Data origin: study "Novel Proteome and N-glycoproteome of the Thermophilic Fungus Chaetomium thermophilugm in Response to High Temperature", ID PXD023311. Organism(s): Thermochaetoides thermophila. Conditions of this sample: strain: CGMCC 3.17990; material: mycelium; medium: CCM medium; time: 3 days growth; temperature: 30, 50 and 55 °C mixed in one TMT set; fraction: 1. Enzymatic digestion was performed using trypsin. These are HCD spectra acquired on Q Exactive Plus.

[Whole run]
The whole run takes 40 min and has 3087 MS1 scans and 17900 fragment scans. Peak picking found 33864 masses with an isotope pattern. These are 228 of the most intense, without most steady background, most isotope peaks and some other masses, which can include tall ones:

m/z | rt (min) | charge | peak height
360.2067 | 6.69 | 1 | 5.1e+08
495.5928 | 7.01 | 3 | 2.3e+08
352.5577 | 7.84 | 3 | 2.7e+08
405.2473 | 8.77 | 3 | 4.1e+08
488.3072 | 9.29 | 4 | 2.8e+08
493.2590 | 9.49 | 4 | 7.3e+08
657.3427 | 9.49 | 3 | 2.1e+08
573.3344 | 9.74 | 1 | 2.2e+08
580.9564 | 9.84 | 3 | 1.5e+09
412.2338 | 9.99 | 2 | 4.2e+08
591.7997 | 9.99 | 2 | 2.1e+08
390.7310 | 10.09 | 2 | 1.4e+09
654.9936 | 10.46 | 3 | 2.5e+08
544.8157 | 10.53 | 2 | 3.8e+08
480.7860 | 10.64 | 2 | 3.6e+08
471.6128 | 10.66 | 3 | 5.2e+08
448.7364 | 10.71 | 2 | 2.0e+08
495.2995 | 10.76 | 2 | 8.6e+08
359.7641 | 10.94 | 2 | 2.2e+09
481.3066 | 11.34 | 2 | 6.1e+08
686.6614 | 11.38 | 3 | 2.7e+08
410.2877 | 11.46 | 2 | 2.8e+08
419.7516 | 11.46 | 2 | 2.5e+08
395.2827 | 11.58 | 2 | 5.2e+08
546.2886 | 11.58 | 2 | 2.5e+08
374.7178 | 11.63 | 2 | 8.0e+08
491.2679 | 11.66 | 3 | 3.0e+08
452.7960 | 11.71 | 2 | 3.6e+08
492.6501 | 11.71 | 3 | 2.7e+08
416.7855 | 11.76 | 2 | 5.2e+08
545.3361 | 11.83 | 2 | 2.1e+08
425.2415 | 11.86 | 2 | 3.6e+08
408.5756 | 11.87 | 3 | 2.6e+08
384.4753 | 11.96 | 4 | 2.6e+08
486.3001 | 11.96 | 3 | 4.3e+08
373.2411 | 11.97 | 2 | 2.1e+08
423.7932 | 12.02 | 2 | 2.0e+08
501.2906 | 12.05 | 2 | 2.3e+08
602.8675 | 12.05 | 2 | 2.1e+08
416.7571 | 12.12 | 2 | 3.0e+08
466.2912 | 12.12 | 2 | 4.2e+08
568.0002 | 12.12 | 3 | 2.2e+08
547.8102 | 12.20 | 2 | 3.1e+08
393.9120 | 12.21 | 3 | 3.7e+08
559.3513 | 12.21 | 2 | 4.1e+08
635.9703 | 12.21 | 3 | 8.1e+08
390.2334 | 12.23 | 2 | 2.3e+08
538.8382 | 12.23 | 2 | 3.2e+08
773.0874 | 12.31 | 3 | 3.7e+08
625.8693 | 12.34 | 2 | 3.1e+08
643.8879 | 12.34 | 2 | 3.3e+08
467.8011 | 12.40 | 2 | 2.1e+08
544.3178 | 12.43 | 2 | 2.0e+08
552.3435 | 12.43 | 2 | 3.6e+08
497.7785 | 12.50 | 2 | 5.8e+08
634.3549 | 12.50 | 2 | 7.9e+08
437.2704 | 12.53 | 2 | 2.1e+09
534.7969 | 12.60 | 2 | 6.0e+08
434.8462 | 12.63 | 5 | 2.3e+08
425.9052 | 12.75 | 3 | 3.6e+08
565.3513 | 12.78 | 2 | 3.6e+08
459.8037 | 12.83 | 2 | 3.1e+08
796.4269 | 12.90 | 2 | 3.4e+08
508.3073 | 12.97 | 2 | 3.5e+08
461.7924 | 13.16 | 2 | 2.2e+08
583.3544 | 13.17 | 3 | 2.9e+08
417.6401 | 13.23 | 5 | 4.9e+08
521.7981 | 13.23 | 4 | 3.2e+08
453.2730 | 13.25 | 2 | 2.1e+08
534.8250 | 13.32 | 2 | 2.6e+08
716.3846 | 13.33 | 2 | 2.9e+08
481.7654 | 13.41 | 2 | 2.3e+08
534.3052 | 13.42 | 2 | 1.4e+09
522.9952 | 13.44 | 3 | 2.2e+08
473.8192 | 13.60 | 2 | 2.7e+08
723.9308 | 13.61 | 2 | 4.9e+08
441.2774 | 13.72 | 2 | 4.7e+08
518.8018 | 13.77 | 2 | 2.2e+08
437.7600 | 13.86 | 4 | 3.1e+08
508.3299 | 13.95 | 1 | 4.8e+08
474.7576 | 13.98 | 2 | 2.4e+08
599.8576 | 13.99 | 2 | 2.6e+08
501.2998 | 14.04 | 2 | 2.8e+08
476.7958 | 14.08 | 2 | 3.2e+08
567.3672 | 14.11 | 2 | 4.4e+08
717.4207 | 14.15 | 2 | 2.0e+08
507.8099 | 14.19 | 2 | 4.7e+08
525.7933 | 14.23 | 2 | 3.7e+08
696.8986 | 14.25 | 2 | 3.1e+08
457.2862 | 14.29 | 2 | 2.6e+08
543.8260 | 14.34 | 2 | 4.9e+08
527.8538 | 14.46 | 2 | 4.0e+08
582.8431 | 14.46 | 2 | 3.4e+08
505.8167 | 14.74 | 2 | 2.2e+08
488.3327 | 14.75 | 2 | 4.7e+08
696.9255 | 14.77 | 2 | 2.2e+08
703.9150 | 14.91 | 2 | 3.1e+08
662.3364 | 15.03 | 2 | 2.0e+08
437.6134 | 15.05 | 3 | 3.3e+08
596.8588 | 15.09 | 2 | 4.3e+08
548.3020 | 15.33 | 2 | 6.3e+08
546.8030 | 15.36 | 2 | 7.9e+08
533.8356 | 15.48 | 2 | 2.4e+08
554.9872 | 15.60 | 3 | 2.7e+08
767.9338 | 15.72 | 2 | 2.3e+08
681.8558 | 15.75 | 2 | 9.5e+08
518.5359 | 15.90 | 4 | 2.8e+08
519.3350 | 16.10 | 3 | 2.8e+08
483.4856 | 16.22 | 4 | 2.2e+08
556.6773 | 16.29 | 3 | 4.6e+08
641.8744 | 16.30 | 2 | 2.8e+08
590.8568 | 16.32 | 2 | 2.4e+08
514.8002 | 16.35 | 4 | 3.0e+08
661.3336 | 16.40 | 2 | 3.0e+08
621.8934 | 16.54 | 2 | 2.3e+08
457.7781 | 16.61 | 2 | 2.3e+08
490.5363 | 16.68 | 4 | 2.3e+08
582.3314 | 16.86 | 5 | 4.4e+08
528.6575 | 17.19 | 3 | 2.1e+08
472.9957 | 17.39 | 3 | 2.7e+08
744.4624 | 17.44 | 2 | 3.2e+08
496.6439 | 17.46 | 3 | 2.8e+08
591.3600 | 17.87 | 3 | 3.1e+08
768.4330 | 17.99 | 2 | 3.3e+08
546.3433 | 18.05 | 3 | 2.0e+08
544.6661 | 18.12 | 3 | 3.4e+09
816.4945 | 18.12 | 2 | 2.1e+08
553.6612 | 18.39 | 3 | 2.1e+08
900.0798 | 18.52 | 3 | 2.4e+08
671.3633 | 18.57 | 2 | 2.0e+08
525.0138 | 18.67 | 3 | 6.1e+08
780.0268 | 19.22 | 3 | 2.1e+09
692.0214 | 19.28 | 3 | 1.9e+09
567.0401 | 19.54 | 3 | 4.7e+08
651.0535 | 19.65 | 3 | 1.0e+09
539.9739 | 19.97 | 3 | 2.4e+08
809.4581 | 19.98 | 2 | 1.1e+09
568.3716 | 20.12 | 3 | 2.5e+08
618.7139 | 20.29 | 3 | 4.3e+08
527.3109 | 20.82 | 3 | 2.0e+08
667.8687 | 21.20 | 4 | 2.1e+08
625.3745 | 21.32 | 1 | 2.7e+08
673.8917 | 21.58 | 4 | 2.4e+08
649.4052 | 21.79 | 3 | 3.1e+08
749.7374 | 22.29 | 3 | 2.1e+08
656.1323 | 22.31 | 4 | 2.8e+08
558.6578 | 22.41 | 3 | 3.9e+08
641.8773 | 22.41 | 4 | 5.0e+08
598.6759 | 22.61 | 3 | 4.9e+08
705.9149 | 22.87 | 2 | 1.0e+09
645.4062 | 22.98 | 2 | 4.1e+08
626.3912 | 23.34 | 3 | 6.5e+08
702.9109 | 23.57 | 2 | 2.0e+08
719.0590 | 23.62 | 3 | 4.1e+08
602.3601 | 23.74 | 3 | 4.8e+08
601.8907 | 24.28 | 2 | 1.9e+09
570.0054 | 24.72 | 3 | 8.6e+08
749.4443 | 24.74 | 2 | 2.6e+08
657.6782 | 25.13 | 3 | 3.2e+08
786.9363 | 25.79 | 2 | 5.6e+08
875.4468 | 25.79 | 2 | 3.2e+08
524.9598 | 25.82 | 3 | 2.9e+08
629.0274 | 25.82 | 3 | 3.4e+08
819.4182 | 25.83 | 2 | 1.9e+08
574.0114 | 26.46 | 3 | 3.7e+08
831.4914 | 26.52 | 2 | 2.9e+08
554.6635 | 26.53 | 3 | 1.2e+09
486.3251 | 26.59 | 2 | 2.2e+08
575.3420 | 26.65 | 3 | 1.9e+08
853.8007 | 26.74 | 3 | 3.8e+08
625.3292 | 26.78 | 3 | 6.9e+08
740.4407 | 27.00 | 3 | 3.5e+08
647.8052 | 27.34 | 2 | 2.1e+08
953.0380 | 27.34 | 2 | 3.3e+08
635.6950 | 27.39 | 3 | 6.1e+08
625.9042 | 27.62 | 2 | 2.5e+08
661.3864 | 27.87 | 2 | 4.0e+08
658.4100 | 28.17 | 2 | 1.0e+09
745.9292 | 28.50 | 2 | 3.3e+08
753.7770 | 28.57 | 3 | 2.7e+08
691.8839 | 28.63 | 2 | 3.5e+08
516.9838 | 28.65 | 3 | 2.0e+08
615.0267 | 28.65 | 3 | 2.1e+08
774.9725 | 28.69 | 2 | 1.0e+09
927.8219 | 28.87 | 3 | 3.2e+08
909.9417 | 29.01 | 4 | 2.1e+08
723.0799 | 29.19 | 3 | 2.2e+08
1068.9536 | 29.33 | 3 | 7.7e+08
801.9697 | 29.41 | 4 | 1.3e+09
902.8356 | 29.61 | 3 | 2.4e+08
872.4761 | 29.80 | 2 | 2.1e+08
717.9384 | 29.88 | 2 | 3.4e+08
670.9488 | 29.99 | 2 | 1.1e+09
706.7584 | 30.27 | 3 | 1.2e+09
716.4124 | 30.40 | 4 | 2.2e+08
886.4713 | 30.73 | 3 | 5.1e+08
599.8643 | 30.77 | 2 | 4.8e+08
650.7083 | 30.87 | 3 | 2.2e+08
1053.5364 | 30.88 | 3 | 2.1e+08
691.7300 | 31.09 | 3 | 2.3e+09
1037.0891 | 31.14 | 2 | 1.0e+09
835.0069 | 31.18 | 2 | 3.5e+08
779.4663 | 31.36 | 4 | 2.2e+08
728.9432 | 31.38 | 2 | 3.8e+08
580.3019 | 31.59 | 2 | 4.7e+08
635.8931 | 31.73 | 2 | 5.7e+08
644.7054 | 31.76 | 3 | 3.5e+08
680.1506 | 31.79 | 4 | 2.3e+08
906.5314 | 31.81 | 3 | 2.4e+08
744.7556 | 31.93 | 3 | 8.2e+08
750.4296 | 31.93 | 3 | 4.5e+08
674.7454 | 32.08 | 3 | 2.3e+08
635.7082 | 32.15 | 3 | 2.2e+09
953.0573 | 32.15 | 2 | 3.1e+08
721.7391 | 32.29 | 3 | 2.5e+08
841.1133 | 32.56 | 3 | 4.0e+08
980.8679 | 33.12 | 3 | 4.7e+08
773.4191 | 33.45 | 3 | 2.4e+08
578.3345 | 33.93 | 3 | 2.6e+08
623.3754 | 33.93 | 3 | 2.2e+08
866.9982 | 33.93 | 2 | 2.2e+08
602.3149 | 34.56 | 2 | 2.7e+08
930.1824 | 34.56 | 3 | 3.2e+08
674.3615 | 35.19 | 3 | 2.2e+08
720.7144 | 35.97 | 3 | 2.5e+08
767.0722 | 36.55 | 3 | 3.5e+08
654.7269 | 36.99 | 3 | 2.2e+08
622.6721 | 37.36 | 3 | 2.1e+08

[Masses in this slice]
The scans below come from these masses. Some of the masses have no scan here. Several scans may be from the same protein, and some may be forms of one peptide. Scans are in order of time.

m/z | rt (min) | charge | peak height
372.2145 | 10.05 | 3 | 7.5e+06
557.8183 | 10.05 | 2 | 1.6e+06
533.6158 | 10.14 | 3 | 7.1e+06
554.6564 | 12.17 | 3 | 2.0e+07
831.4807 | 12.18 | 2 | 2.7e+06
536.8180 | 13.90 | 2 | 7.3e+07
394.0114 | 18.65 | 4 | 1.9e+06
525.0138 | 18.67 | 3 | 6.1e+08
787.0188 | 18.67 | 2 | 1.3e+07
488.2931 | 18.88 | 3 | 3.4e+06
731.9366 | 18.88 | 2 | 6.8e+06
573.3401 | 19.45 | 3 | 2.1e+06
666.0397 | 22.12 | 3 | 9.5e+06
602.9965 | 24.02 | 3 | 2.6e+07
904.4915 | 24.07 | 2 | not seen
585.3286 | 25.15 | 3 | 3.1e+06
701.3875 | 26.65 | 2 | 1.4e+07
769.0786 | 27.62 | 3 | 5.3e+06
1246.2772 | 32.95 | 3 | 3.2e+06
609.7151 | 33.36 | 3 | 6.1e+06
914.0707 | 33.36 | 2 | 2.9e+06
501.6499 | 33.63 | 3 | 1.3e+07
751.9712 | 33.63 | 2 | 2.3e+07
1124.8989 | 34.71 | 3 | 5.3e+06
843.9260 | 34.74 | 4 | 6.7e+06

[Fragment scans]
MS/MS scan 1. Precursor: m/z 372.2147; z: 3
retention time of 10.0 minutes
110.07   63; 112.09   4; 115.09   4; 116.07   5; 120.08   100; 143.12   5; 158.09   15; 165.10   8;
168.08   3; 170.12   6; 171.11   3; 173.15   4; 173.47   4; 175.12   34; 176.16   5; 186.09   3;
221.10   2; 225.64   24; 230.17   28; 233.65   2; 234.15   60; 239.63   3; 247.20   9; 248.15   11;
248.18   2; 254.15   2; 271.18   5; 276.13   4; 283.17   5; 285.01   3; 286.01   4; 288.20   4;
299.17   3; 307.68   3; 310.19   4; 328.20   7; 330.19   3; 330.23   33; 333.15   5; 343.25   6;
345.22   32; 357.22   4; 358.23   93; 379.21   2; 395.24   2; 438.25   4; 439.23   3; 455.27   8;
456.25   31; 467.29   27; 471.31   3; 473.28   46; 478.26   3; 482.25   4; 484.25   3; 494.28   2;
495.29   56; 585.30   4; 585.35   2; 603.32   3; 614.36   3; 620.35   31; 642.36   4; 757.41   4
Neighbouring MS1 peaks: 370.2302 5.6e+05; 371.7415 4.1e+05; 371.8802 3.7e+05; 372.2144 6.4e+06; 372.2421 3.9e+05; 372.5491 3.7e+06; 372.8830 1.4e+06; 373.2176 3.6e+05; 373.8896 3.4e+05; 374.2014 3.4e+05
Putative IDs:
1) (+229.16)-QHFQGLR (0.99)
From: Myb-like domain-containing protein (CTHT_0006120, G0RYB7, Chaetomium thermophilum)
Assigned peaks: 175.12 [y1] | 288.20 [y2] | 345.22 [y3] | 473.28 [y4] | 620.35 [y5] | 757.41 [y6] | 379.21 [y6^2+] | 358.23 [b1] | 495.29 [b2] | 248.15 [b2^2+] | 642.36 [b3] | 158.09 [y1-NH3] | 271.18 [y2-NH3] | 328.20 [y3-NH3] | 455.27 [y4-H2O] | 456.25 [y4-NH3] | 603.32 [y5-NH3] | 478.26 [b2-NH3] | 239.63 [b2-NH3^2+] | 330.23 [a1] | 467.29 [a2] | 614.36 [a3] | 143.12 [internal GL-CO] | 171.11 [internal GL] | 186.09 [internal QG] | 276.13 [internal FQ] | 299.17 [internal QGL] | 333.15 [internal FQG] | 110.07 [Imm-H] | 112.09 [Imm-R-NH3] | 120.08 [Imm-F] | 230.17 [cleaved tag]

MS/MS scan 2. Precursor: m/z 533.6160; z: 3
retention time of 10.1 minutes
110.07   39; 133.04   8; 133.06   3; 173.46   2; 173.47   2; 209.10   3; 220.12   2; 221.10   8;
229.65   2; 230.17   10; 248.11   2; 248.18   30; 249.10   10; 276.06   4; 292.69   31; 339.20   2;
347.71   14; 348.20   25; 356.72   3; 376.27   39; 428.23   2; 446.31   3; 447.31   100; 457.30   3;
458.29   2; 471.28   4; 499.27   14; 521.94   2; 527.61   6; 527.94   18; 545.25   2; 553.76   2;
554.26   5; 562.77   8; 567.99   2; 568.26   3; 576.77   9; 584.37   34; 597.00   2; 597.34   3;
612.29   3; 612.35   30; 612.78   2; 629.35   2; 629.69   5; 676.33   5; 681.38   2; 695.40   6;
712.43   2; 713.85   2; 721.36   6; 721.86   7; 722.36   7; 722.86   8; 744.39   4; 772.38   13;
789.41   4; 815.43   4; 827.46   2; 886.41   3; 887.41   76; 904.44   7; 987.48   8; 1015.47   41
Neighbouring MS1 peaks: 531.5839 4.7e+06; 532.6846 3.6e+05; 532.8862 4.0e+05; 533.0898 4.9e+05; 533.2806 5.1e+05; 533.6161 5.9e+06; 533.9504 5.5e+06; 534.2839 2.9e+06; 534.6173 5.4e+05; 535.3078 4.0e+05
Putative IDs:
1) (+229.16)-Q(-17.03)SALC(+57.02)DQHAK(+229.16) (0.75)
2) something else (0.25)
From: Protein phosphatase PP2A regulatory subunit B (CTHT_0010180, G0S0I9, Chaetomium thermophilum), if the peptide is right
Assigned peaks: 376.27 [y1] | 447.31 [y2] | 584.37 [y3] | 292.69 [y3^2+] | 712.43 [y4] | 356.72 [y4^2+] | 827.46 [y5] | 428.23 [b2] | 499.27 [b3] | 612.35 [b4] | 772.38 [b5] | 887.41 [b6] | 1015.47 [b7] | 576.77 [b8^2+] | 612.29 [b9^2+] | 695.40 [y4-NH3] | 348.20 [y4-NH3^2+] | 568.26 [b8-NH3^2+] | 471.28 [a3] | 744.39 [a5] | 987.48 [a7] | 527.61 [precursor-H2O^3+] | 527.94 [precursor-NH3^3+] | 209.10 [internal HA] | 276.06 [internal C(+57.02)D] | 110.07 [Imm-H] | 133.04 [Imm-C(cam)] | 230.17 [cleaved tag]

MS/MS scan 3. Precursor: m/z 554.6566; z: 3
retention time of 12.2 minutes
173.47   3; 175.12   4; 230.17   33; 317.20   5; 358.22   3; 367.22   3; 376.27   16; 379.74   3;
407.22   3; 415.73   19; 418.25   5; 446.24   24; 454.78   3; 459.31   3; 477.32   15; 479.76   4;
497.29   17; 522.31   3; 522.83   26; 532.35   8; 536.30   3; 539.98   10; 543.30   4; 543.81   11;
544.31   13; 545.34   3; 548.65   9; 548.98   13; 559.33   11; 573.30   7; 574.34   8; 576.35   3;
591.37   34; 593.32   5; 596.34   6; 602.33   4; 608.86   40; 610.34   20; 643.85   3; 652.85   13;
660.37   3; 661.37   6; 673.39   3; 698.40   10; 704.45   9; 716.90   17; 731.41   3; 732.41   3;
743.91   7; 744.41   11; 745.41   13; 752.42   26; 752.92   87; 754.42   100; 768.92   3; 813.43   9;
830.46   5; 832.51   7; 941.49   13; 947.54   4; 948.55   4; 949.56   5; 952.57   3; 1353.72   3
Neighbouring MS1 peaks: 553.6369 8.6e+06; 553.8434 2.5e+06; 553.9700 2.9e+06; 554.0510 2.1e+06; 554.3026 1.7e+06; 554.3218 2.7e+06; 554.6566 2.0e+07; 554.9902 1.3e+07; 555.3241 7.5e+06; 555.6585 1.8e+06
Putative IDs:
1) (+229.16)-SEIRDQINTK(+229.16) (0.99)
From: RuvB-like helicase (CTHT_0006170, G0RYC2, Chaetomium thermophilum)
Assigned peaks: 376.27 [y1] | 477.32 [y2] | 591.37 [y3] | 704.45 [y4] | 832.51 [y5] | 947.54 [y6] | 608.86 [y8^2+] | 317.20 [b1] | 446.24 [b2] | 559.33 [b3] | 358.22 [b4^2+] | 830.46 [b5] | 415.73 [b5^2+] | 479.76 [b6^2+] | 536.30 [b7^2+] | 593.32 [b8^2+] | 643.85 [b9^2+] | 459.31 [y2-H2O] | 574.34 [y3-NH3] | 543.81 [y7-NH3^2+] | 698.40 [b4-NH3] | 813.43 [b5-NH3] | 407.22 [b5-NH3^2+] | 941.49 [b6-NH3] | 418.25 [a2] | 548.65 [precursor-H2O^3+] | 548.98 [precursor-NH3^3+] | 230.17 [cleaved tag] | 544.31 [y7-NH3^2+ iso1]

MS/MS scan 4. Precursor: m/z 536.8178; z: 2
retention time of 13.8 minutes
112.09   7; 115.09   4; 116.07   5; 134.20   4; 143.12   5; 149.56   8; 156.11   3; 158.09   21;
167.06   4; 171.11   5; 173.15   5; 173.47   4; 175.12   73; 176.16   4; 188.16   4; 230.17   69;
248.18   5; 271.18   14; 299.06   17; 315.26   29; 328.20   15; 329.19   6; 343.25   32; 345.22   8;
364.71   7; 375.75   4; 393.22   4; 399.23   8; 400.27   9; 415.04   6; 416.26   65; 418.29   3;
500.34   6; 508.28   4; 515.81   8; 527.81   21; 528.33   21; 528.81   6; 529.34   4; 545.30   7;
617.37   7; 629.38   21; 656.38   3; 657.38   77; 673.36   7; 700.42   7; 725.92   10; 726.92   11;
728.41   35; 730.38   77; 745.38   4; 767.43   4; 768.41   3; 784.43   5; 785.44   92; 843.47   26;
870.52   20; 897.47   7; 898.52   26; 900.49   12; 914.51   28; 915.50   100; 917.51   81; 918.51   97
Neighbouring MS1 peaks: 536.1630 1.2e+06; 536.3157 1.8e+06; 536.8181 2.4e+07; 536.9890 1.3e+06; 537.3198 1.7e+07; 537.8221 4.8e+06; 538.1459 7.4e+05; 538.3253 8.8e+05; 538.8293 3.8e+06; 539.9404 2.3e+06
Putative IDs:
1) (+229.16)-IGQEAGLR (0.99)
From: RuvB-like helicase (CTHT_0006170, G0RYC2, Chaetomium thermophilum)
Assigned peaks: 175.12 [y1] | 345.22 [y3] | 416.26 [y4] | 545.30 [y5] | 673.36 [y6] | 730.38 [y7] | 343.25 [b1] | 400.27 [b2] | 528.33 [b3] | 657.38 [b4] | 728.41 [b5] | 785.44 [b6] | 898.52 [b7] | 158.09 [y1-NH3] | 271.18 [y2-NH3] | 328.20 [y3-NH3] | 399.23 [y4-NH3] | 767.43 [b6-H2O] | 768.41 [b6-NH3] | 315.26 [a1] | 500.34 [a3] | 629.38 [a4] | 700.42 [a5] | 870.52 [a7] | 527.81 [precursor-H2O^2+] | 143.12 [internal GL-CO] | 171.11 [internal GL] | 112.09 [Imm-R-NH3] | 230.17 [cleaved tag]

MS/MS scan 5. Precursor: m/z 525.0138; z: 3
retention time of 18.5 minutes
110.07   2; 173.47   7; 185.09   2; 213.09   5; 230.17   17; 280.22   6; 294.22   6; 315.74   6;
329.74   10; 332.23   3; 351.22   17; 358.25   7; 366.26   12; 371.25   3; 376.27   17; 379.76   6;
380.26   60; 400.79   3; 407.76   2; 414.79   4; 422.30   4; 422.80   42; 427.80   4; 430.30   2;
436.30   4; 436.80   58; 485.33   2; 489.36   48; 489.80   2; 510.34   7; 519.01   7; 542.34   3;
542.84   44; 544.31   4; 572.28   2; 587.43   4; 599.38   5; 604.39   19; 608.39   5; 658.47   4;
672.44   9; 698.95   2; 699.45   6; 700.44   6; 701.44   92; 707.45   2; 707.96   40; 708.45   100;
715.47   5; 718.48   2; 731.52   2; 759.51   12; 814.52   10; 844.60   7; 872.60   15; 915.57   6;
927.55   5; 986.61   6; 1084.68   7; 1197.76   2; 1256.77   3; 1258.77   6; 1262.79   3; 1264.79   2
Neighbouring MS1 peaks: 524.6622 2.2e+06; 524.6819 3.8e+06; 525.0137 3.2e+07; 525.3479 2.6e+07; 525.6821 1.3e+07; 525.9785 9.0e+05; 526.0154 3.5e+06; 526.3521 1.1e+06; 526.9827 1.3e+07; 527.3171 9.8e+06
Putative IDs:
1) (+229.16)-K(+229.16)ATLPDLK(+229.16) (0.99)
From: Superoxide dismutase (CTHT_0019550, G0S339, Chaetomium thermophilum)
Assigned peaks: 376.27 [y1] | 489.36 [y2] | 604.39 [y3] | 701.44 [y4] | 351.22 [y4^2+] | 814.52 [y5] | 407.76 [y5^2+] | 915.57 [y6] | 986.61 [y7] | 587.43 [b1] | 294.22 [b1^2+] | 658.47 [b2] | 329.74 [b2^2+] | 759.51 [b3] | 380.26 [b3^2+] | 872.60 [b4] | 436.80 [b4^2+] | 485.33 [b5^2+] | 1084.68 [b6] | 542.84 [b6^2+] | 1197.76 [b7] | 599.38 [b7^2+] | 371.25 [b3-H2O^2+] | 427.80 [b4-H2O^2+] | 731.52 [a3] | 844.60 [a4] | 519.01 [precursor-H2O^3+] | 185.09 [internal PD-CO] | 213.09 [internal PD] | 230.17 [cleaved tag]

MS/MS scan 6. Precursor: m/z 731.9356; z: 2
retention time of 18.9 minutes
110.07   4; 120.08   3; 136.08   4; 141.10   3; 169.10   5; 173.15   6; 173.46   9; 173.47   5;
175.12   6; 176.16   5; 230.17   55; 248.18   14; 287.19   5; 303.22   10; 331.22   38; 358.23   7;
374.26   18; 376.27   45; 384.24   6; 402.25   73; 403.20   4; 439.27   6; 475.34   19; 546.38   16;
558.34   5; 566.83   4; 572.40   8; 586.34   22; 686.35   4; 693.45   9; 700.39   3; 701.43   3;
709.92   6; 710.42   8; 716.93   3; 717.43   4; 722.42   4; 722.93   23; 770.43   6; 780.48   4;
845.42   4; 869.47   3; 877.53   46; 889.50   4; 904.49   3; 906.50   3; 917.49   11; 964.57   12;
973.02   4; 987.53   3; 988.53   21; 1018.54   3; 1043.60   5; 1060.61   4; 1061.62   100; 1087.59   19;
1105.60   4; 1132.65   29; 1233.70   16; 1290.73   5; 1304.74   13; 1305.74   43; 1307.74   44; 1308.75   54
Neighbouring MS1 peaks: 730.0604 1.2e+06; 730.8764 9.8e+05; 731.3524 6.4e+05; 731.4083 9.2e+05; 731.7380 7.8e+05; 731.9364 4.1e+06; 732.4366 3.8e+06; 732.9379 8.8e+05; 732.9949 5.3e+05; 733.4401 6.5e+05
Putative IDs:
1) (+229.16)-TAPSPSFAVK(+229.16) (0.99)
From: Uncharacterized protein (CTHT_0011520, G0S0W9, Chaetomium thermophilum)
Assigned peaks: 376.27 [y1] | 475.34 [y2] | 546.38 [y3] | 693.45 [y4] | 780.48 [y5] | 877.53 [y6] | 439.27 [y6^2+] | 964.57 [y7] | 1061.62 [y8] | 1132.65 [y9] | 566.83 [y9^2+] | 331.22 [b1] | 402.25 [b2] | 586.34 [b4] | 917.49 [b7] | 988.53 [b8] | 1087.59 [b9] | 1043.60 [y8-H2O] | 384.24 [b2-H2O] | 303.22 [a1] | 374.26 [a2] | 558.34 [a4] | 889.50 [a7] | 722.93 [precursor-H2O^2+] | 141.10 [internal AP-CO] | 169.10 [internal AP] | 403.20 [internal PSFA] | 120.08 [Imm-F] | 230.17 [cleaved tag]

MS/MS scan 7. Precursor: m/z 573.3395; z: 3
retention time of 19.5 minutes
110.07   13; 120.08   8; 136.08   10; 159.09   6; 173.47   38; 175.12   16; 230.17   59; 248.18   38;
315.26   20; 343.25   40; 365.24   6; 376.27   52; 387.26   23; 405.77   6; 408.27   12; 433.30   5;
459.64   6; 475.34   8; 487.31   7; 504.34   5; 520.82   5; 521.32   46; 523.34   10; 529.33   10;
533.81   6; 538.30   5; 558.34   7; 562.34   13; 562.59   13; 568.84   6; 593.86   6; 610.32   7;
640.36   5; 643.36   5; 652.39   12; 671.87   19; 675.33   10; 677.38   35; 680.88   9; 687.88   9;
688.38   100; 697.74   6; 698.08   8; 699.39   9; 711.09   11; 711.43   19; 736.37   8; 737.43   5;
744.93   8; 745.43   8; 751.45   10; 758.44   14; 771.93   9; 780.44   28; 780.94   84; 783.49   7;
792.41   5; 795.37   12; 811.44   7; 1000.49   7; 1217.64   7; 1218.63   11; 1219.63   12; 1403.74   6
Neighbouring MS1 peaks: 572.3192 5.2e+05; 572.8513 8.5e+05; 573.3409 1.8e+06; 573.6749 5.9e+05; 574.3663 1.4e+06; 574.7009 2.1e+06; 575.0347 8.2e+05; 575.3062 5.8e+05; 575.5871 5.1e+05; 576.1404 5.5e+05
Putative IDs:
1) (+229.16)-IPK(+229.16)EDWDK(+229.16) (0.55)
2) something else (0.45)
From: Mitochondrial ATPase complex subunit ATP10 (CTHT_0009620, G0S0D4, Chaetomium thermophilum), if the peptide is right
Assigned peaks: 376.27 [y1] | 677.38 [y3] | 792.41 [y4] | 688.38 [y7^2+] | 343.25 [b1] | 521.32 [b5^2+] | 671.87 [b7^2+] | 315.26 [a1] | 699.39 [internal PK(+229.16)ED] | 1000.49 [internal PK(+229.16)EDWD] | 159.09 [Imm-W] | 230.17 [cleaved tag]

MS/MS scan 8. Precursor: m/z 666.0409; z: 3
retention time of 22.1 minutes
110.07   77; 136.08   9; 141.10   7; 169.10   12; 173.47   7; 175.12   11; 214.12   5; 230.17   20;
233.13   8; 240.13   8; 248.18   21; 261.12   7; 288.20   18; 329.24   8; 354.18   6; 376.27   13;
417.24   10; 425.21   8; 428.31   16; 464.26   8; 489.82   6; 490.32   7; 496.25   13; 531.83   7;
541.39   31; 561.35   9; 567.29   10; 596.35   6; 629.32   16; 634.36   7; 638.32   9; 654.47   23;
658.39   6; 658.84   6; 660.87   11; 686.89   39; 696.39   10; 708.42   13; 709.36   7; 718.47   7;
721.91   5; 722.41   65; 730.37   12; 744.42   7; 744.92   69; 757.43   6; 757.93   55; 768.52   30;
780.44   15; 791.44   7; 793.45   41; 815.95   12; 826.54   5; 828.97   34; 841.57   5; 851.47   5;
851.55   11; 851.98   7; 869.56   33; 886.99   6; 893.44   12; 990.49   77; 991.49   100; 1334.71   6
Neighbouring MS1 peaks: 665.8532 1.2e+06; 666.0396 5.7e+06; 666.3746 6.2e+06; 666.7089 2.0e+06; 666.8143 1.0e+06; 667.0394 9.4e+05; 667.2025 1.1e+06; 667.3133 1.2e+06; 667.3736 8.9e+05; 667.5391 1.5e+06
Putative IDs:
1) (+229.16)-VVIINTHPYTPDELR (0.99)
From: RuvB-like helicase (CTHT_0006170, G0RYC2, Chaetomium thermophilum)
Assigned peaks: 175.12 [y1] | 288.20 [y2] | 417.24 [y3] | 629.32 [y5] | 730.37 [y6] | 893.44 [y7] | 990.49 [y8] | 329.24 [b1] | 428.31 [b2] | 541.39 [b3] | 654.47 [b4] | 768.52 [b5] | 869.56 [b6] | 851.55 [b6-H2O] | 841.57 [a6] | 110.07 [Imm-H] | 136.08 [Imm-Y] | 230.17 [cleaved tag]

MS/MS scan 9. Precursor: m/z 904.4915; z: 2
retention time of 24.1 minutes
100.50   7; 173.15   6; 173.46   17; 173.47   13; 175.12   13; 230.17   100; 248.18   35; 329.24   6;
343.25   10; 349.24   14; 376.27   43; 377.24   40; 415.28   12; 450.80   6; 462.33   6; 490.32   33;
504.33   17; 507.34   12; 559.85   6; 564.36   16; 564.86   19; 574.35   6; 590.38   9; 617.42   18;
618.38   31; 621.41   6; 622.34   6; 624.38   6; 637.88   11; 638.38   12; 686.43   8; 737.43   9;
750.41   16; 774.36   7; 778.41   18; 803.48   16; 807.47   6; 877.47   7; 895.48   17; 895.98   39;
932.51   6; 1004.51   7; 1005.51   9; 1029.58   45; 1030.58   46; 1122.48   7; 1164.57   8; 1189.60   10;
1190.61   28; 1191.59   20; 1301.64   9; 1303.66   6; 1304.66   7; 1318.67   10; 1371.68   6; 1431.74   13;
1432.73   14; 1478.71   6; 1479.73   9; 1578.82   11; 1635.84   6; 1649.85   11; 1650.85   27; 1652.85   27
Putative IDs:
1) (+229.16)-FLQC(+57.02)PEGELQK(+229.16) isolated at M+1 (0.99)
From: RuvB-like helicase (CTHT_0006170, G0RYC2, Chaetomium thermophilum)
Assigned peaks: 376.27 [y1] | 504.33 [y2] | 617.42 [y3] | 803.48 [y5] | 1029.58 [y7] | 1189.60 [y8] | 377.24 [b1] | 490.32 [b2] | 618.38 [b3] | 778.41 [b4] | 1004.51 [b6] | 1303.66 [b9] | 349.24 [a1] | 462.33 [a2] | 590.38 [a3] | 750.41 [a4] | 895.48 [precursor-NH3^2+] | 230.17 [cleaved tag] | 895.98 [precursor-NH3^2+ iso1] | 1005.51 [b6 iso1] | 1030.58 [y7 iso1] | 1190.61 [y8 iso1] | 1304.66 [b9 iso1]

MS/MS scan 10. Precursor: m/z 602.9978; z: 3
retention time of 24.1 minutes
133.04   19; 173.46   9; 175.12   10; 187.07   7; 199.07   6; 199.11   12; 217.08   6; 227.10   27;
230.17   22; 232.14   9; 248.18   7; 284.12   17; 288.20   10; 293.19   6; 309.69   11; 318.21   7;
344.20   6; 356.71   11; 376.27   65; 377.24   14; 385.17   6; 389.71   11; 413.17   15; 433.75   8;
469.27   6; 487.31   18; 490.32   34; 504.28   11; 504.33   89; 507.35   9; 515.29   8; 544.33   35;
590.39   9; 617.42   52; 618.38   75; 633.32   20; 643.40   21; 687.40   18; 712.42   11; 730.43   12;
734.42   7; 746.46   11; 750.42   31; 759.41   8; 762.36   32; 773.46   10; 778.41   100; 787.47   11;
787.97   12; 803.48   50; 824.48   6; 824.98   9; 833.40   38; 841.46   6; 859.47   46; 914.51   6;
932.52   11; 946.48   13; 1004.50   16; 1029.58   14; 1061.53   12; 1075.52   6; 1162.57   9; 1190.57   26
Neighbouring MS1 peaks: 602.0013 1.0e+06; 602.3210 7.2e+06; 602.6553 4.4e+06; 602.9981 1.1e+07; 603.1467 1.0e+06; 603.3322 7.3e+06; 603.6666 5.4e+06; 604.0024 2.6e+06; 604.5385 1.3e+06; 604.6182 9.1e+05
Putative IDs:
1) (+229.16)-FLQC(+57.02)PEGELQK(+229.16) (0.99)
From: RuvB-like helicase (CTHT_0006170, G0RYC2, Chaetomium thermophilum)
Assigned peaks: 376.27 [y1] | 504.33 [y2] | 617.42 [y3] | 746.46 [y4] | 803.48 [y5] | 932.52 [y6] | 1029.58 [y7] | 515.29 [y7^2+] | 377.24 [b1] | 490.32 [b2] | 618.38 [b3] | 778.41 [b4] | 1004.50 [b6] | 1061.53 [b7] | 1190.57 [b8] | 487.31 [y2-NH3] | 914.51 [y6-H2O] | 590.39 [a3] | 750.42 [a4] | 1162.57 [a8] | 187.07 [internal EG] | 199.11 [internal PE-CO] | 227.10 [internal PE] | 284.12 [internal PEG] | 413.17 [internal PEGE] | 133.04 [Imm-C(cam)] | 230.17 [cleaved tag]
Probable second peptide in the scan: (+229.16)-VTNVSELAEESELR, charge 3, m/z 602.32; its peaks: 175.12 [y1] | 288.20 [y2] | 504.28 [y4] | 544.33 [b3] | 633.32 [y5] | 643.40 [b4] | 730.43 [b5] | 762.36 [y6] | 833.40 [y7] | 859.47 [b6] | 946.48 [y8] | 1075.52 [y9]

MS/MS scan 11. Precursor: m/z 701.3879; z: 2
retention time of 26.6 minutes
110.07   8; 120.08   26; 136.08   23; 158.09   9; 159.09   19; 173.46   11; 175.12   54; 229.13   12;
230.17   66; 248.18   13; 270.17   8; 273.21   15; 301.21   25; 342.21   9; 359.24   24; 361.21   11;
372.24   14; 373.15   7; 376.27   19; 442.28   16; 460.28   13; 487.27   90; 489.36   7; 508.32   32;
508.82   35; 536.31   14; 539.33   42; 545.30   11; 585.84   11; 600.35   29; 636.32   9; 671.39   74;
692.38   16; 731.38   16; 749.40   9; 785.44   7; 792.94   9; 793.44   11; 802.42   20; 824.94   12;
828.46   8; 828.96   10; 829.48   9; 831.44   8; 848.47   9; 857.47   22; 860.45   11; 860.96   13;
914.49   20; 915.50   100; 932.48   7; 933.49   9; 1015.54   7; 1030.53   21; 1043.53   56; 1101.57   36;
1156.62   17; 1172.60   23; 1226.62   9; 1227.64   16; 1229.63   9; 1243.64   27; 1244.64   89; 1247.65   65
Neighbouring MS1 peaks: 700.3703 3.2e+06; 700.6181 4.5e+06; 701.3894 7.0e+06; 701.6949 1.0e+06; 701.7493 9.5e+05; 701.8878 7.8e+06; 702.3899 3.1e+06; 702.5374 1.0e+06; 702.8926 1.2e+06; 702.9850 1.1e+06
Putative IDs:
1) (+229.16)-AADLAWGELAR (0.99)
From: Uncharacterized protein (CTHT_0017440, G0S2J4, Chaetomium thermophilum)
Assigned peaks: 175.12 [y1] | 359.24 [y3] | 545.30 [y5] | 731.38 [y6] | 802.42 [y7] | 915.50 [y8] | 1030.53 [y9] | 1101.57 [y10] | 301.21 [b1] | 372.24 [b2] | 487.27 [b3] | 600.35 [b4] | 671.39 [b5] | 857.47 [b6] | 914.49 [b7] | 1043.53 [b8] | 1156.62 [b9] | 158.09 [y1-NH3] | 229.13 [y2-NH3] | 342.21 [y3-NH3] | 273.21 [a1] | 829.48 [a6] | 1015.54 [a8] | 692.38 [precursor-H2O^2+] | 373.15 [internal WGE] | 159.09 [Imm-W] | 230.17 [cleaved tag]
Probable second peptide in the scan: (+229.16)-MVPTK(+229.16)PM(+15.99)C(+57.02)VEAFTEYPPLGR, charge 4, m/z 700.11; its peaks: 442.28 [y4] | 460.28 [b2] | 539.33 [y5] | 831.44 [y7] | 932.48 [y8]

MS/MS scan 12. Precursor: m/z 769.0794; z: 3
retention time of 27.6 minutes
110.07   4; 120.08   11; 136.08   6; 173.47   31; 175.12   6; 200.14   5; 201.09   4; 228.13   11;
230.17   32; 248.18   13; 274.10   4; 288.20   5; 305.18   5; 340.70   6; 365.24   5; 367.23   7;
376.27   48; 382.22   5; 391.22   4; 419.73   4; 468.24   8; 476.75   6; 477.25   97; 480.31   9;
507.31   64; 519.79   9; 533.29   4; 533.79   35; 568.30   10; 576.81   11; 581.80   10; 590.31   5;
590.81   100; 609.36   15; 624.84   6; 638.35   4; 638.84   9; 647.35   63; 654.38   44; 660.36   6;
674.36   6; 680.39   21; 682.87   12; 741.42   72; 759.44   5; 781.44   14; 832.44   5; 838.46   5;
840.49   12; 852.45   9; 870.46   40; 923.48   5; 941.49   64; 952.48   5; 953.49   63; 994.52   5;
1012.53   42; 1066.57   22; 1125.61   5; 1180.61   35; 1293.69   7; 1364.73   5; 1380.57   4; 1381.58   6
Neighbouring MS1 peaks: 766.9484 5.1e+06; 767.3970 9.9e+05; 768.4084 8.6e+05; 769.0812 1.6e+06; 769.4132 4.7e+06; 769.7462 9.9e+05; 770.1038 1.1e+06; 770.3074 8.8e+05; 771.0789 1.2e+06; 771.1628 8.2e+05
Putative IDs:
1) (+229.16)-HLEATGDLNLAAESFMK(+229.16) (0.99)
From: COP9 signalosome complex subunit 1 (CTHT_0024380, G0S5D1, Chaetomium thermophilum)
Assigned peaks: 376.27 [y1] | 507.31 [y2] | 654.38 [y3] | 741.42 [y4] | 870.46 [y5] | 941.49 [y6] | 1012.53 [y7] | 1125.61 [y8] | 367.23 [b1] | 480.31 [b2] | 609.36 [b3] | 305.18 [b3^2+] | 680.39 [b4] | 340.70 [b4^2+] | 781.44 [b5] | 391.22 [b5^2+] | 838.46 [b6] | 419.73 [b6^2+] | 953.49 [b7] | 477.25 [b7^2+] | 1066.57 [b8] | 533.79 [b8^2+] | 1180.61 [b9] | 590.81 [b9^2+] | 1293.69 [b10] | 647.35 [b10^2+] | 1364.73 [b11] | 682.87 [b11^2+] | 852.45 [y5-H2O] | 923.48 [y6-H2O] | 994.52 [y7-H2O] | 382.22 [b5-H2O^2+] | 468.24 [b7-H2O^2+] | 581.80 [b9-H2O^2+] | 638.35 [b10-H2O^2+] | 638.84 [b10-NH3^2+] | 674.36 [b11-NH3^2+] | 200.14 [internal LN-CO] | 201.09 [internal EA] | 228.13 [internal LN] | 274.10 [internal TGD] | 110.07 [Imm-H] | 120.08 [Imm-F] | 230.17 [cleaved tag]

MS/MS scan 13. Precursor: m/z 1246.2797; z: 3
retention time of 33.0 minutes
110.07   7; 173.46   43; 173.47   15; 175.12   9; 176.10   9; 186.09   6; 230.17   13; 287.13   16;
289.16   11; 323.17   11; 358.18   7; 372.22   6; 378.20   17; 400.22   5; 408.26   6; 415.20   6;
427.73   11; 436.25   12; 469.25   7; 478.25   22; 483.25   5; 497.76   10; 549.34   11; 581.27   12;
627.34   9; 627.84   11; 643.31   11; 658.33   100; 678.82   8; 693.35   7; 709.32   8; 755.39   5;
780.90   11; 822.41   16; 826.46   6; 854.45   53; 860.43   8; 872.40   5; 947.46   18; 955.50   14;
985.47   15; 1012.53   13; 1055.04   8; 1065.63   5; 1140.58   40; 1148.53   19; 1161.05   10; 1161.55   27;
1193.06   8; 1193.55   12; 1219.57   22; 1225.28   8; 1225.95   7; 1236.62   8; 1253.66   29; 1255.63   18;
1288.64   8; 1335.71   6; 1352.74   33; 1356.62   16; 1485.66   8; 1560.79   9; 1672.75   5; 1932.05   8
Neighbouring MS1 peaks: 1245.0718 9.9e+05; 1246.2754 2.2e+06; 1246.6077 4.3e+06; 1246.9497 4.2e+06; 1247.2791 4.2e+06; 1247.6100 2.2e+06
Putative IDs:
1) (+229.16)-ANQDPVTGQLVPLM(+15.99)GIDAWEHAYYLQYENR (0.98)
From: Superoxide dismutase (CTHT_0019550, G0S339, Chaetomium thermophilum)
Assigned peaks: 175.12 [y1] | 289.16 [y2] | 581.27 [y4] | 709.32 [y5] | 822.41 [y6] | 985.47 [y7] | 1148.53 [y8] | 1219.57 [y9] | 1356.62 [y10] | 678.82 [y10^2+] | 1485.66 [y11] | 1193.06 [y19^2+] | 658.33 [b4] | 755.39 [b5] | 854.45 [b6] | 955.50 [b7] | 1012.53 [b8] | 1140.58 [b9] | 1253.66 [b10] | 1352.74 [b11] | 1161.05 [y19-CH4SO^2+] | 1335.71 [b11-NH3] | 826.46 [a6] | 186.09 [internal GQ] | 287.13 [internal TGQ] | 358.18 [internal PLM(+15.99)] | 400.22 [internal TGQL] | 415.20 [internal PLM(+15.99)G] | 483.25 [internal PVTGQ] | 643.31 [internal PLM(+15.99)GID] | 110.07 [Imm-H] | 230.17 [cleaved tag] | 1161.55 [y19-CH4SO^2+ iso1] | 1193.55 [y19^2+ iso1]

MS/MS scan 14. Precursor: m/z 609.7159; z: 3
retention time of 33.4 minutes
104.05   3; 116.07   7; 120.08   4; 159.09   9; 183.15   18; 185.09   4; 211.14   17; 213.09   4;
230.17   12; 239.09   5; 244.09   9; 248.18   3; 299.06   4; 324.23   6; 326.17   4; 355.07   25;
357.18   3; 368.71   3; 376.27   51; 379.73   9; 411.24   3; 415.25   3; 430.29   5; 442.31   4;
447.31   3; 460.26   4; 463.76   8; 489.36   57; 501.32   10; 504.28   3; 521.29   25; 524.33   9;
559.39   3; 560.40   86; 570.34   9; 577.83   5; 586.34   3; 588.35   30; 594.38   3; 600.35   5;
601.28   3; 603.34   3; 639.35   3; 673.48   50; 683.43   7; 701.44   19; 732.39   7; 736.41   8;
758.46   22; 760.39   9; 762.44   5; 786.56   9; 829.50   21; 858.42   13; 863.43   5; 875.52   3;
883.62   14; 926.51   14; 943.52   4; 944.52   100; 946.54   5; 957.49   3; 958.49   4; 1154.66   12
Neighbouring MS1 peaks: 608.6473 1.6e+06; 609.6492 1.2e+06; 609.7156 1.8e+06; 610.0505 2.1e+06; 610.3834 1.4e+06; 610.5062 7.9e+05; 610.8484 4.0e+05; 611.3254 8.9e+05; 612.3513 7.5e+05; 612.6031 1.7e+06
Putative IDs:
1) (+229.16)-SLASIGADPLLALK(+229.16) (0.99)
From: Uncharacterized protein (CTHT_0036530, G0S7E1, Chaetomium thermophilum)
Assigned peaks: 376.27 [y1] | 489.36 [y2] | 560.40 [y3] | 673.48 [y4] | 786.56 [y5] | 883.62 [y6] | 442.31 [y6^2+] | 430.29 [b2] | 501.32 [b3] | 588.35 [b4] | 701.44 [b5] | 758.46 [b6] | 829.50 [b7] | 944.52 [b8] | 1154.66 [b10] | 570.34 [b4-H2O] | 683.43 [b5-H2O] | 926.51 [b8-H2O] | 183.15 [internal PL-CO] | 185.09 [internal DP-CO] | 211.14 [internal PL] | 213.09 [internal DP] | 244.09 [internal GAD] | 324.23 [internal PLL] | 326.17 [internal DPL] | 357.18 [internal IGAD] | 230.17 [cleaved tag]

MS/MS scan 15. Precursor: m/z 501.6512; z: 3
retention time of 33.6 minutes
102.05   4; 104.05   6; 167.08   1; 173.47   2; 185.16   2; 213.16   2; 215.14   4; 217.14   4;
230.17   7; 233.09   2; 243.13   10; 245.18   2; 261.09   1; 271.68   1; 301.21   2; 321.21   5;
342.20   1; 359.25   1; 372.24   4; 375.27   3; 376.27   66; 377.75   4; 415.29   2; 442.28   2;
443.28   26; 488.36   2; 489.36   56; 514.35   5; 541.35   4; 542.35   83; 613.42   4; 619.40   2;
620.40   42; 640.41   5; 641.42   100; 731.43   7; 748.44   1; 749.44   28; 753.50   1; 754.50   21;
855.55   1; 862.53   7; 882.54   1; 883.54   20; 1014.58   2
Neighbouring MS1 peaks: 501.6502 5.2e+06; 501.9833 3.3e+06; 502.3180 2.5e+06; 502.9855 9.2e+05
Putative IDs:
1) (+229.16)-AAAVVLEMIK(+229.16) (0.99)
From: RuvB-like helicase (CTHT_0006170, G0RYC2, Chaetomium thermophilum)
Assigned peaks: 376.27 [y1] | 489.36 [y2] | 245.18 [y2^2+] | 620.40 [y3] | 749.44 [y4] | 862.53 [y5] | 301.21 [b1] | 372.24 [b2] | 443.28 [b3] | 542.35 [b4] | 641.42 [b5] | 754.50 [b6] | 883.54 [b7] | 1014.58 [b8] | 359.25 [y1-NH3] | 731.43 [y4-H2O] | 415.29 [a3] | 514.35 [a4] | 613.42 [a5] | 855.55 [a7] | 185.16 [internal VL-CO] | 213.16 [internal VL] | 215.14 [internal LE-CO] | 233.09 [internal EM-CO] | 243.13 [internal LE] | 261.09 [internal EM] | 342.20 [internal VLE] | 102.05 [Imm-E] | 104.05 [Imm-M] | 230.17 [cleaved tag]

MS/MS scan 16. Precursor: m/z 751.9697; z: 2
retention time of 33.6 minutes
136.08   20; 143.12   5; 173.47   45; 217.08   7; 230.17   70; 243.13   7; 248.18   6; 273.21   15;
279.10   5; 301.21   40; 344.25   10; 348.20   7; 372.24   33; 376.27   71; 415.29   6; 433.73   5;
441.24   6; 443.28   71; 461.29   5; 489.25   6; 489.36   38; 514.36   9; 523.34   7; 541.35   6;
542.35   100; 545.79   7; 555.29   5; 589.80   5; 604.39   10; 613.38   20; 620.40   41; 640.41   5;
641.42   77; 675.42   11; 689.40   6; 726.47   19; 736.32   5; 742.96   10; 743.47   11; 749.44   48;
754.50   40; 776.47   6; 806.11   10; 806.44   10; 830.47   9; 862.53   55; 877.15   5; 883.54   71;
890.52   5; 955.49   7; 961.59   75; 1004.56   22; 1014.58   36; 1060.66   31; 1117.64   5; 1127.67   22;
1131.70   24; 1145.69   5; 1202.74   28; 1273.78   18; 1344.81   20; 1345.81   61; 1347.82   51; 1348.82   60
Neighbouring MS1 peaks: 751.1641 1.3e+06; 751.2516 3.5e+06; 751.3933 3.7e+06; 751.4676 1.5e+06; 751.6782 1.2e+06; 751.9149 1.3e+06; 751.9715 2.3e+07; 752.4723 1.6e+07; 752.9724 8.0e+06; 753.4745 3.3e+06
Same neutral mass as scan 15, at another charge and at about the same time. Shared peaks include that scan's b6, b7, b8, y1, y2, y3, y4 and y5.
Putative IDs:
1) (+229.16)-AAAVVLEMIK(+229.16) (0.99)
From: RuvB-like helicase (CTHT_0006170, G0RYC2, Chaetomium thermophilum)
Assigned peaks: 376.27 [y1] | 489.36 [y2] | 620.40 [y3] | 749.44 [y4] | 862.53 [y5] | 961.59 [y6] | 1060.66 [y7] | 1131.70 [y8] | 1202.74 [y9] | 301.21 [b1] | 372.24 [b2] | 443.28 [b3] | 542.35 [b4] | 641.42 [b5] | 754.50 [b6] | 883.54 [b7] | 1014.58 [b8] | 1127.67 [b9] | 273.21 [a1] | 344.25 [a2] | 415.29 [a3] | 514.36 [a4] | 742.96 [precursor-H2O^2+] | 243.13 [internal LE] | 230.17 [cleaved tag] | 743.47 [precursor-H2O^2+ iso1]

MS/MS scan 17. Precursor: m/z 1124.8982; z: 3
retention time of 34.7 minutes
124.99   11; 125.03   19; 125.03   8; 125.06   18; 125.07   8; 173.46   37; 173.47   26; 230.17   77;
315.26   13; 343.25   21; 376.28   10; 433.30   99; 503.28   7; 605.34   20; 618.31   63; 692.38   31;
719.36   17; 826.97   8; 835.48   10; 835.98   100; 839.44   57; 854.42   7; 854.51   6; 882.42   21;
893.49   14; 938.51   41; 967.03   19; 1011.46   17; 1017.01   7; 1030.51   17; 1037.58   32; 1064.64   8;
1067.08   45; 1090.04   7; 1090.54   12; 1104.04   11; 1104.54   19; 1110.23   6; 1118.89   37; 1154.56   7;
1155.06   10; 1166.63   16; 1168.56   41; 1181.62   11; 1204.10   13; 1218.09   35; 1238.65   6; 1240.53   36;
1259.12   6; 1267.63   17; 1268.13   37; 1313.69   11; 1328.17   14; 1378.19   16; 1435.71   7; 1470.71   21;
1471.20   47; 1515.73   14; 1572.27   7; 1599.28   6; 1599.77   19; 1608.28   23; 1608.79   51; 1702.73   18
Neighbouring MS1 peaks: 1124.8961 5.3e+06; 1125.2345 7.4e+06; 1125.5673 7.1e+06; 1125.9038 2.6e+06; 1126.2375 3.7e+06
Putative IDs:
1) (+229.16)-LC(+57.02)DTYENDSIFDK(+229.16)FEVVFSGDGK(+229.16) (0.99)
From: Protein phosphatase PP2A regulatory subunit B (CTHT_0010180, G0S0I9, Chaetomium thermophilum)
Assigned peaks: 376.28 [y1] | 433.30 [y2] | 605.34 [y4] | 692.38 [y5] | 839.44 [y6] | 938.51 [y7] | 1037.58 [y8] | 1166.63 [y9] | 1313.69 [y10] | 835.98 [y11^2+] | 893.49 [y12^2+] | 967.03 [y13^2+] | 1067.08 [y15^2+] | 1181.62 [y17^2+] | 1378.19 [y20^2+] | 1435.71 [y21^2+] | 1515.73 [y22^2+] | 343.25 [b1] | 503.28 [b2] | 618.31 [b3] | 719.36 [b4] | 882.42 [b5] | 1011.46 [b6] | 1240.53 [b8] | 1702.73 [b12] | 1030.51 [b13^2+] | 1104.04 [b14^2+] | 1168.56 [b15^2+] | 1218.09 [b16^2+] | 1267.63 [b17^2+] | 1470.71 [b21^2+] | 826.97 [y11-H2O^2+] | 1259.12 [b17-NH3^2+] | 315.26 [a1] | 854.42 [a5] | 1118.89 [precursor-H2O^3+] | 230.17 [cleaved tag] | 1104.54 [b14^2+ iso1] | 1268.13 [b17^2+ iso1] | 1471.20 [b21^2+ iso1]

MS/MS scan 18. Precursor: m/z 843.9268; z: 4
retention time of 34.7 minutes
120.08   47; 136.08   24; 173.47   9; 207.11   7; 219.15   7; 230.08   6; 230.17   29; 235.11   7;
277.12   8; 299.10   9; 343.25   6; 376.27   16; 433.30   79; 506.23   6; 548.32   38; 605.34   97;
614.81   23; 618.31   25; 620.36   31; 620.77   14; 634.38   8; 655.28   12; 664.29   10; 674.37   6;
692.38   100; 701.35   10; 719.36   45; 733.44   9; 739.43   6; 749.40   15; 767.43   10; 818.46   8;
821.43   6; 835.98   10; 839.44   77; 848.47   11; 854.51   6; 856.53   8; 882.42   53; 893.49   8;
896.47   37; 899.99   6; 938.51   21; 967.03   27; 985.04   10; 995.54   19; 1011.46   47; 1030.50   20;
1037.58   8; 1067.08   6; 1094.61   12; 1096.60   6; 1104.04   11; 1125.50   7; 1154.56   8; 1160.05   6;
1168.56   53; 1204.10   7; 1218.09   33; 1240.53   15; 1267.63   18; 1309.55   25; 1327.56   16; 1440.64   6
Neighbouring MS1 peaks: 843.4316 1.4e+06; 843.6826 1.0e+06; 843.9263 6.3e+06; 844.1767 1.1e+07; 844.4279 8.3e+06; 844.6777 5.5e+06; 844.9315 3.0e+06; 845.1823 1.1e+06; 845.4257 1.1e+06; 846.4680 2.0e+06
Same neutral mass as scan 17, in a different charge state and at about the same time. The peaks in common include that scan's y5, y6, y7, y8, y11^2+, y12^2+, y13^2+ and y15^2+.
Putative IDs:
1) (+229.16)-LC(+57.02)DTYENDSIFDK(+229.16)FEVVFSGDGK(+229.16) (0.99)
From: Protein phosphatase PP2A regulatory subunit B (CTHT_0010180, G0S0I9, Chaetomium thermophilum)
Assigned peaks: 376.27 [y1] | 433.30 [y2] | 548.32 [y3] | 605.34 [y4] | 692.38 [y5] | 839.44 [y6] | 938.51 [y7] | 1037.58 [y8] | 835.98 [y11^2+] | 893.49 [y12^2+] | 967.03 [y13^2+] | 1067.08 [y15^2+] | 343.25 [b1] | 618.31 [b3] | 719.36 [b4] | 882.42 [b5] | 1011.46 [b6] | 1125.50 [b7] | 1240.53 [b8] | 1327.56 [b9] | 1440.64 [b10] | 1030.50 [b13^2+] | 1104.04 [b14^2+] | 1168.56 [b15^2+] | 1218.09 [b16^2+] | 1267.63 [b17^2+] | 674.37 [y5-H2O] | 701.35 [b4-H2O] | 1309.55 [b9-H2O] | 1160.05 [b15-NH3^2+] | 207.11 [internal FS-CO] | 230.08 [internal ND] | 235.11 [internal FS] | 277.12 [internal FE] | 620.36 [internal FDK(+229.16)] | 634.38 [internal K(+229.16)FE] | 733.44 [internal IFDK(+229.16)] | 749.40 [internal DK(+229.16)FE] | 767.43 [internal FDK(+229.16)F] | 120.08 [Imm-F] | 136.08 [Imm-Y] | 230.17 [cleaved tag]

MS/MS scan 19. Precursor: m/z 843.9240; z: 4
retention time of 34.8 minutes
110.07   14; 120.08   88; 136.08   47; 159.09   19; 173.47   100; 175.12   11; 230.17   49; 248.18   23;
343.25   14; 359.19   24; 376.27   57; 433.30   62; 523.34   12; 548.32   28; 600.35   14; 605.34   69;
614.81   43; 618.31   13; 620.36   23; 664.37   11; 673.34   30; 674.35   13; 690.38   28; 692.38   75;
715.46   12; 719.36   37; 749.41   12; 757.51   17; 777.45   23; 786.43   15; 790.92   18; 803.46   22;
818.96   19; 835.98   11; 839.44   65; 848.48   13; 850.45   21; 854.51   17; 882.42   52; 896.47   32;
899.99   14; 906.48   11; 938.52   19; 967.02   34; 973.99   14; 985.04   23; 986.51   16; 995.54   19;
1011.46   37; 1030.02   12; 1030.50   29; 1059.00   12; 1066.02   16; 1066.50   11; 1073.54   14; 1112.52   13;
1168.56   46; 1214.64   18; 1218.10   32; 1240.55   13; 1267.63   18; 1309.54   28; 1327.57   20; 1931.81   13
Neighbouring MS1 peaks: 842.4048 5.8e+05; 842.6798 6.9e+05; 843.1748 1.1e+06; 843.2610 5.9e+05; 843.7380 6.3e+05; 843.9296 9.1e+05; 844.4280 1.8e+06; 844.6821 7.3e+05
The same neutral mass as scan 17, at another charge and at about the same time. The peaks in common include that scan's y1, y2, y4, y5, y6, y7, y11^2+ and y13^2+.
Putative IDs:
1) (+229.16)-LC(+57.02)DTYENDSIFDK(+229.16)FEVVFSGDGK(+229.16) (0.99)
From: Protein phosphatase PP2A regulatory subunit B (CTHT_0010180, G0S0I9, Chaetomium thermophilum)
Assigned peaks: 376.27 [y1] | 433.30 [y2] | 548.32 [y3] | 605.34 [y4] | 692.38 [y5] | 839.44 [y6] | 938.52 [y7] | 835.98 [y11^2+] | 967.02 [y13^2+] | 343.25 [b1] | 618.31 [b3] | 719.36 [b4] | 882.42 [b5] | 1011.46 [b6] | 1240.55 [b8] | 1327.57 [b9] | 1030.50 [b13^2+] | 1168.56 [b15^2+] | 1218.10 [b16^2+] | 1267.63 [b17^2+] | 1309.54 [b9-H2O] | 620.36 [internal FDK(+229.16)] | 120.08 [Imm-F] | 136.08 [Imm-Y] | 230.17 [cleaved tag]

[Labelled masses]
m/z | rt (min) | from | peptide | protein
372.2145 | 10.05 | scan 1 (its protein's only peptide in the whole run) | (+229.16)-QHFQGLR | Myb-like domain-containing protein (G0RYB7) (rests on one peptide)
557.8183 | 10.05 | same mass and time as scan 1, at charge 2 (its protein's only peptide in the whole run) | (+229.16)-QHFQGLR | Myb-like domain-containing protein (G0RYB7) (rests on one peptide)
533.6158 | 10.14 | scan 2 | (+229.16)-Q(-17.03)SALC(+57.02)DQHAK(+229.16) (uncertain) | Protein phosphatase PP2A regulatory subunit B (G0S0I9), if the peptide is right
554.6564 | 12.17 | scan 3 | (+229.16)-SEIRDQINTK(+229.16) | RuvB-like helicase (G0RYC2)
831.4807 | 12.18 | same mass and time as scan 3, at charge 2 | (+229.16)-SEIRDQINTK(+229.16) | RuvB-like helicase (G0RYC2)
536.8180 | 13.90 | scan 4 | (+229.16)-IGQEAGLR | RuvB-like helicase (G0RYC2)
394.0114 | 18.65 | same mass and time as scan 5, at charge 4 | (+229.16)-K(+229.16)ATLPDLK(+229.16) | Superoxide dismutase (G0S339)
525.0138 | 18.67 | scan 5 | (+229.16)-K(+229.16)ATLPDLK(+229.16) | Superoxide dismutase (G0S339)
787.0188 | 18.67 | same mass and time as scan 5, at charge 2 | (+229.16)-K(+229.16)ATLPDLK(+229.16) | Superoxide dismutase (G0S339)
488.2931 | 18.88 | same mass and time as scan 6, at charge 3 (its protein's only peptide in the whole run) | (+229.16)-TAPSPSFAVK(+229.16) | Uncharacterized protein (G0S0W9) (rests on one peptide)
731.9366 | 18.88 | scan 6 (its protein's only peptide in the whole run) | (+229.16)-TAPSPSFAVK(+229.16) | Uncharacterized protein (G0S0W9) (rests on one peptide)
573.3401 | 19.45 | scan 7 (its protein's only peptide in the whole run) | (+229.16)-IPK(+229.16)EDWDK(+229.16) (uncertain) | Mitochondrial ATPase complex subunit ATP10 (G0S0D4), if the peptide is right (rests on one peptide)
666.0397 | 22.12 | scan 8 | (+229.16)-VVIINTHPYTPDELR | RuvB-like helicase (G0RYC2)
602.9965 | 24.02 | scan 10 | (+229.16)-FLQC(+57.02)PEGELQK(+229.16) | RuvB-like helicase (G0RYC2)
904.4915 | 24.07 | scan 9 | (+229.16)-FLQC(+57.02)PEGELQK(+229.16) isolated at M+1 | RuvB-like helicase (G0RYC2)
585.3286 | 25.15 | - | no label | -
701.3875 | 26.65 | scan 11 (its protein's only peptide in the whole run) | (+229.16)-AADLAWGELAR | Uncharacterized protein (G0S2J4) (rests on one peptide)
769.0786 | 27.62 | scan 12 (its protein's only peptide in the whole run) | (+229.16)-HLEATGDLNLAAESFMK(+229.16) | COP9 signalosome complex subunit 1 (G0S5D1) (rests on one peptide)
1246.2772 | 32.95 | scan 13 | (+229.16)-ANQDPVTGQLVPLM(+15.99)GIDAWEHAYYLQYENR | Superoxide dismutase (G0S339)
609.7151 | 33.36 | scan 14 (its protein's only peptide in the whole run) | (+229.16)-SLASIGADPLLALK(+229.16) | Uncharacterized protein (G0S7E1) (rests on one peptide)
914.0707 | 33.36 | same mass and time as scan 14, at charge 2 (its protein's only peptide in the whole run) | (+229.16)-SLASIGADPLLALK(+229.16) | Uncharacterized protein (G0S7E1) (rests on one peptide)
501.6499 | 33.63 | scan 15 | (+229.16)-AAAVVLEMIK(+229.16) | RuvB-like helicase (G0RYC2)
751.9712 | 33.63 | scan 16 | (+229.16)-AAAVVLEMIK(+229.16) | RuvB-like helicase (G0RYC2)
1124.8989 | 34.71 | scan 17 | (+229.16)-LC(+57.02)DTYENDSIFDK(+229.16)FEVVFSGDGK(+229.16) | Protein phosphatase PP2A regulatory subunit B (G0S0I9)
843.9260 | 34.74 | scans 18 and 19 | (+229.16)-LC(+57.02)DTYENDSIFDK(+229.16)FEVVFSGDGK(+229.16) | Protein phosphatase PP2A regulatory subunit B (G0S0I9)

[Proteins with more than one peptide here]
- Scans 3, 4, 8, 9, 10, 15 and 16: 5 peptides of RuvB-like helicase (CTHT_0006170, G0RYC2, Chaetomium thermophilum). These scans cover residues 55-64, 223-233, 269-278, 353-367 and 392-399 of its 488 residues.
- Scans 5 and 13: 2 peptides of Superoxide dismutase (CTHT_0019550, G0S339, Chaetomium thermophilum). These scans cover residues 31-38 and 174-203 of its 227 residues.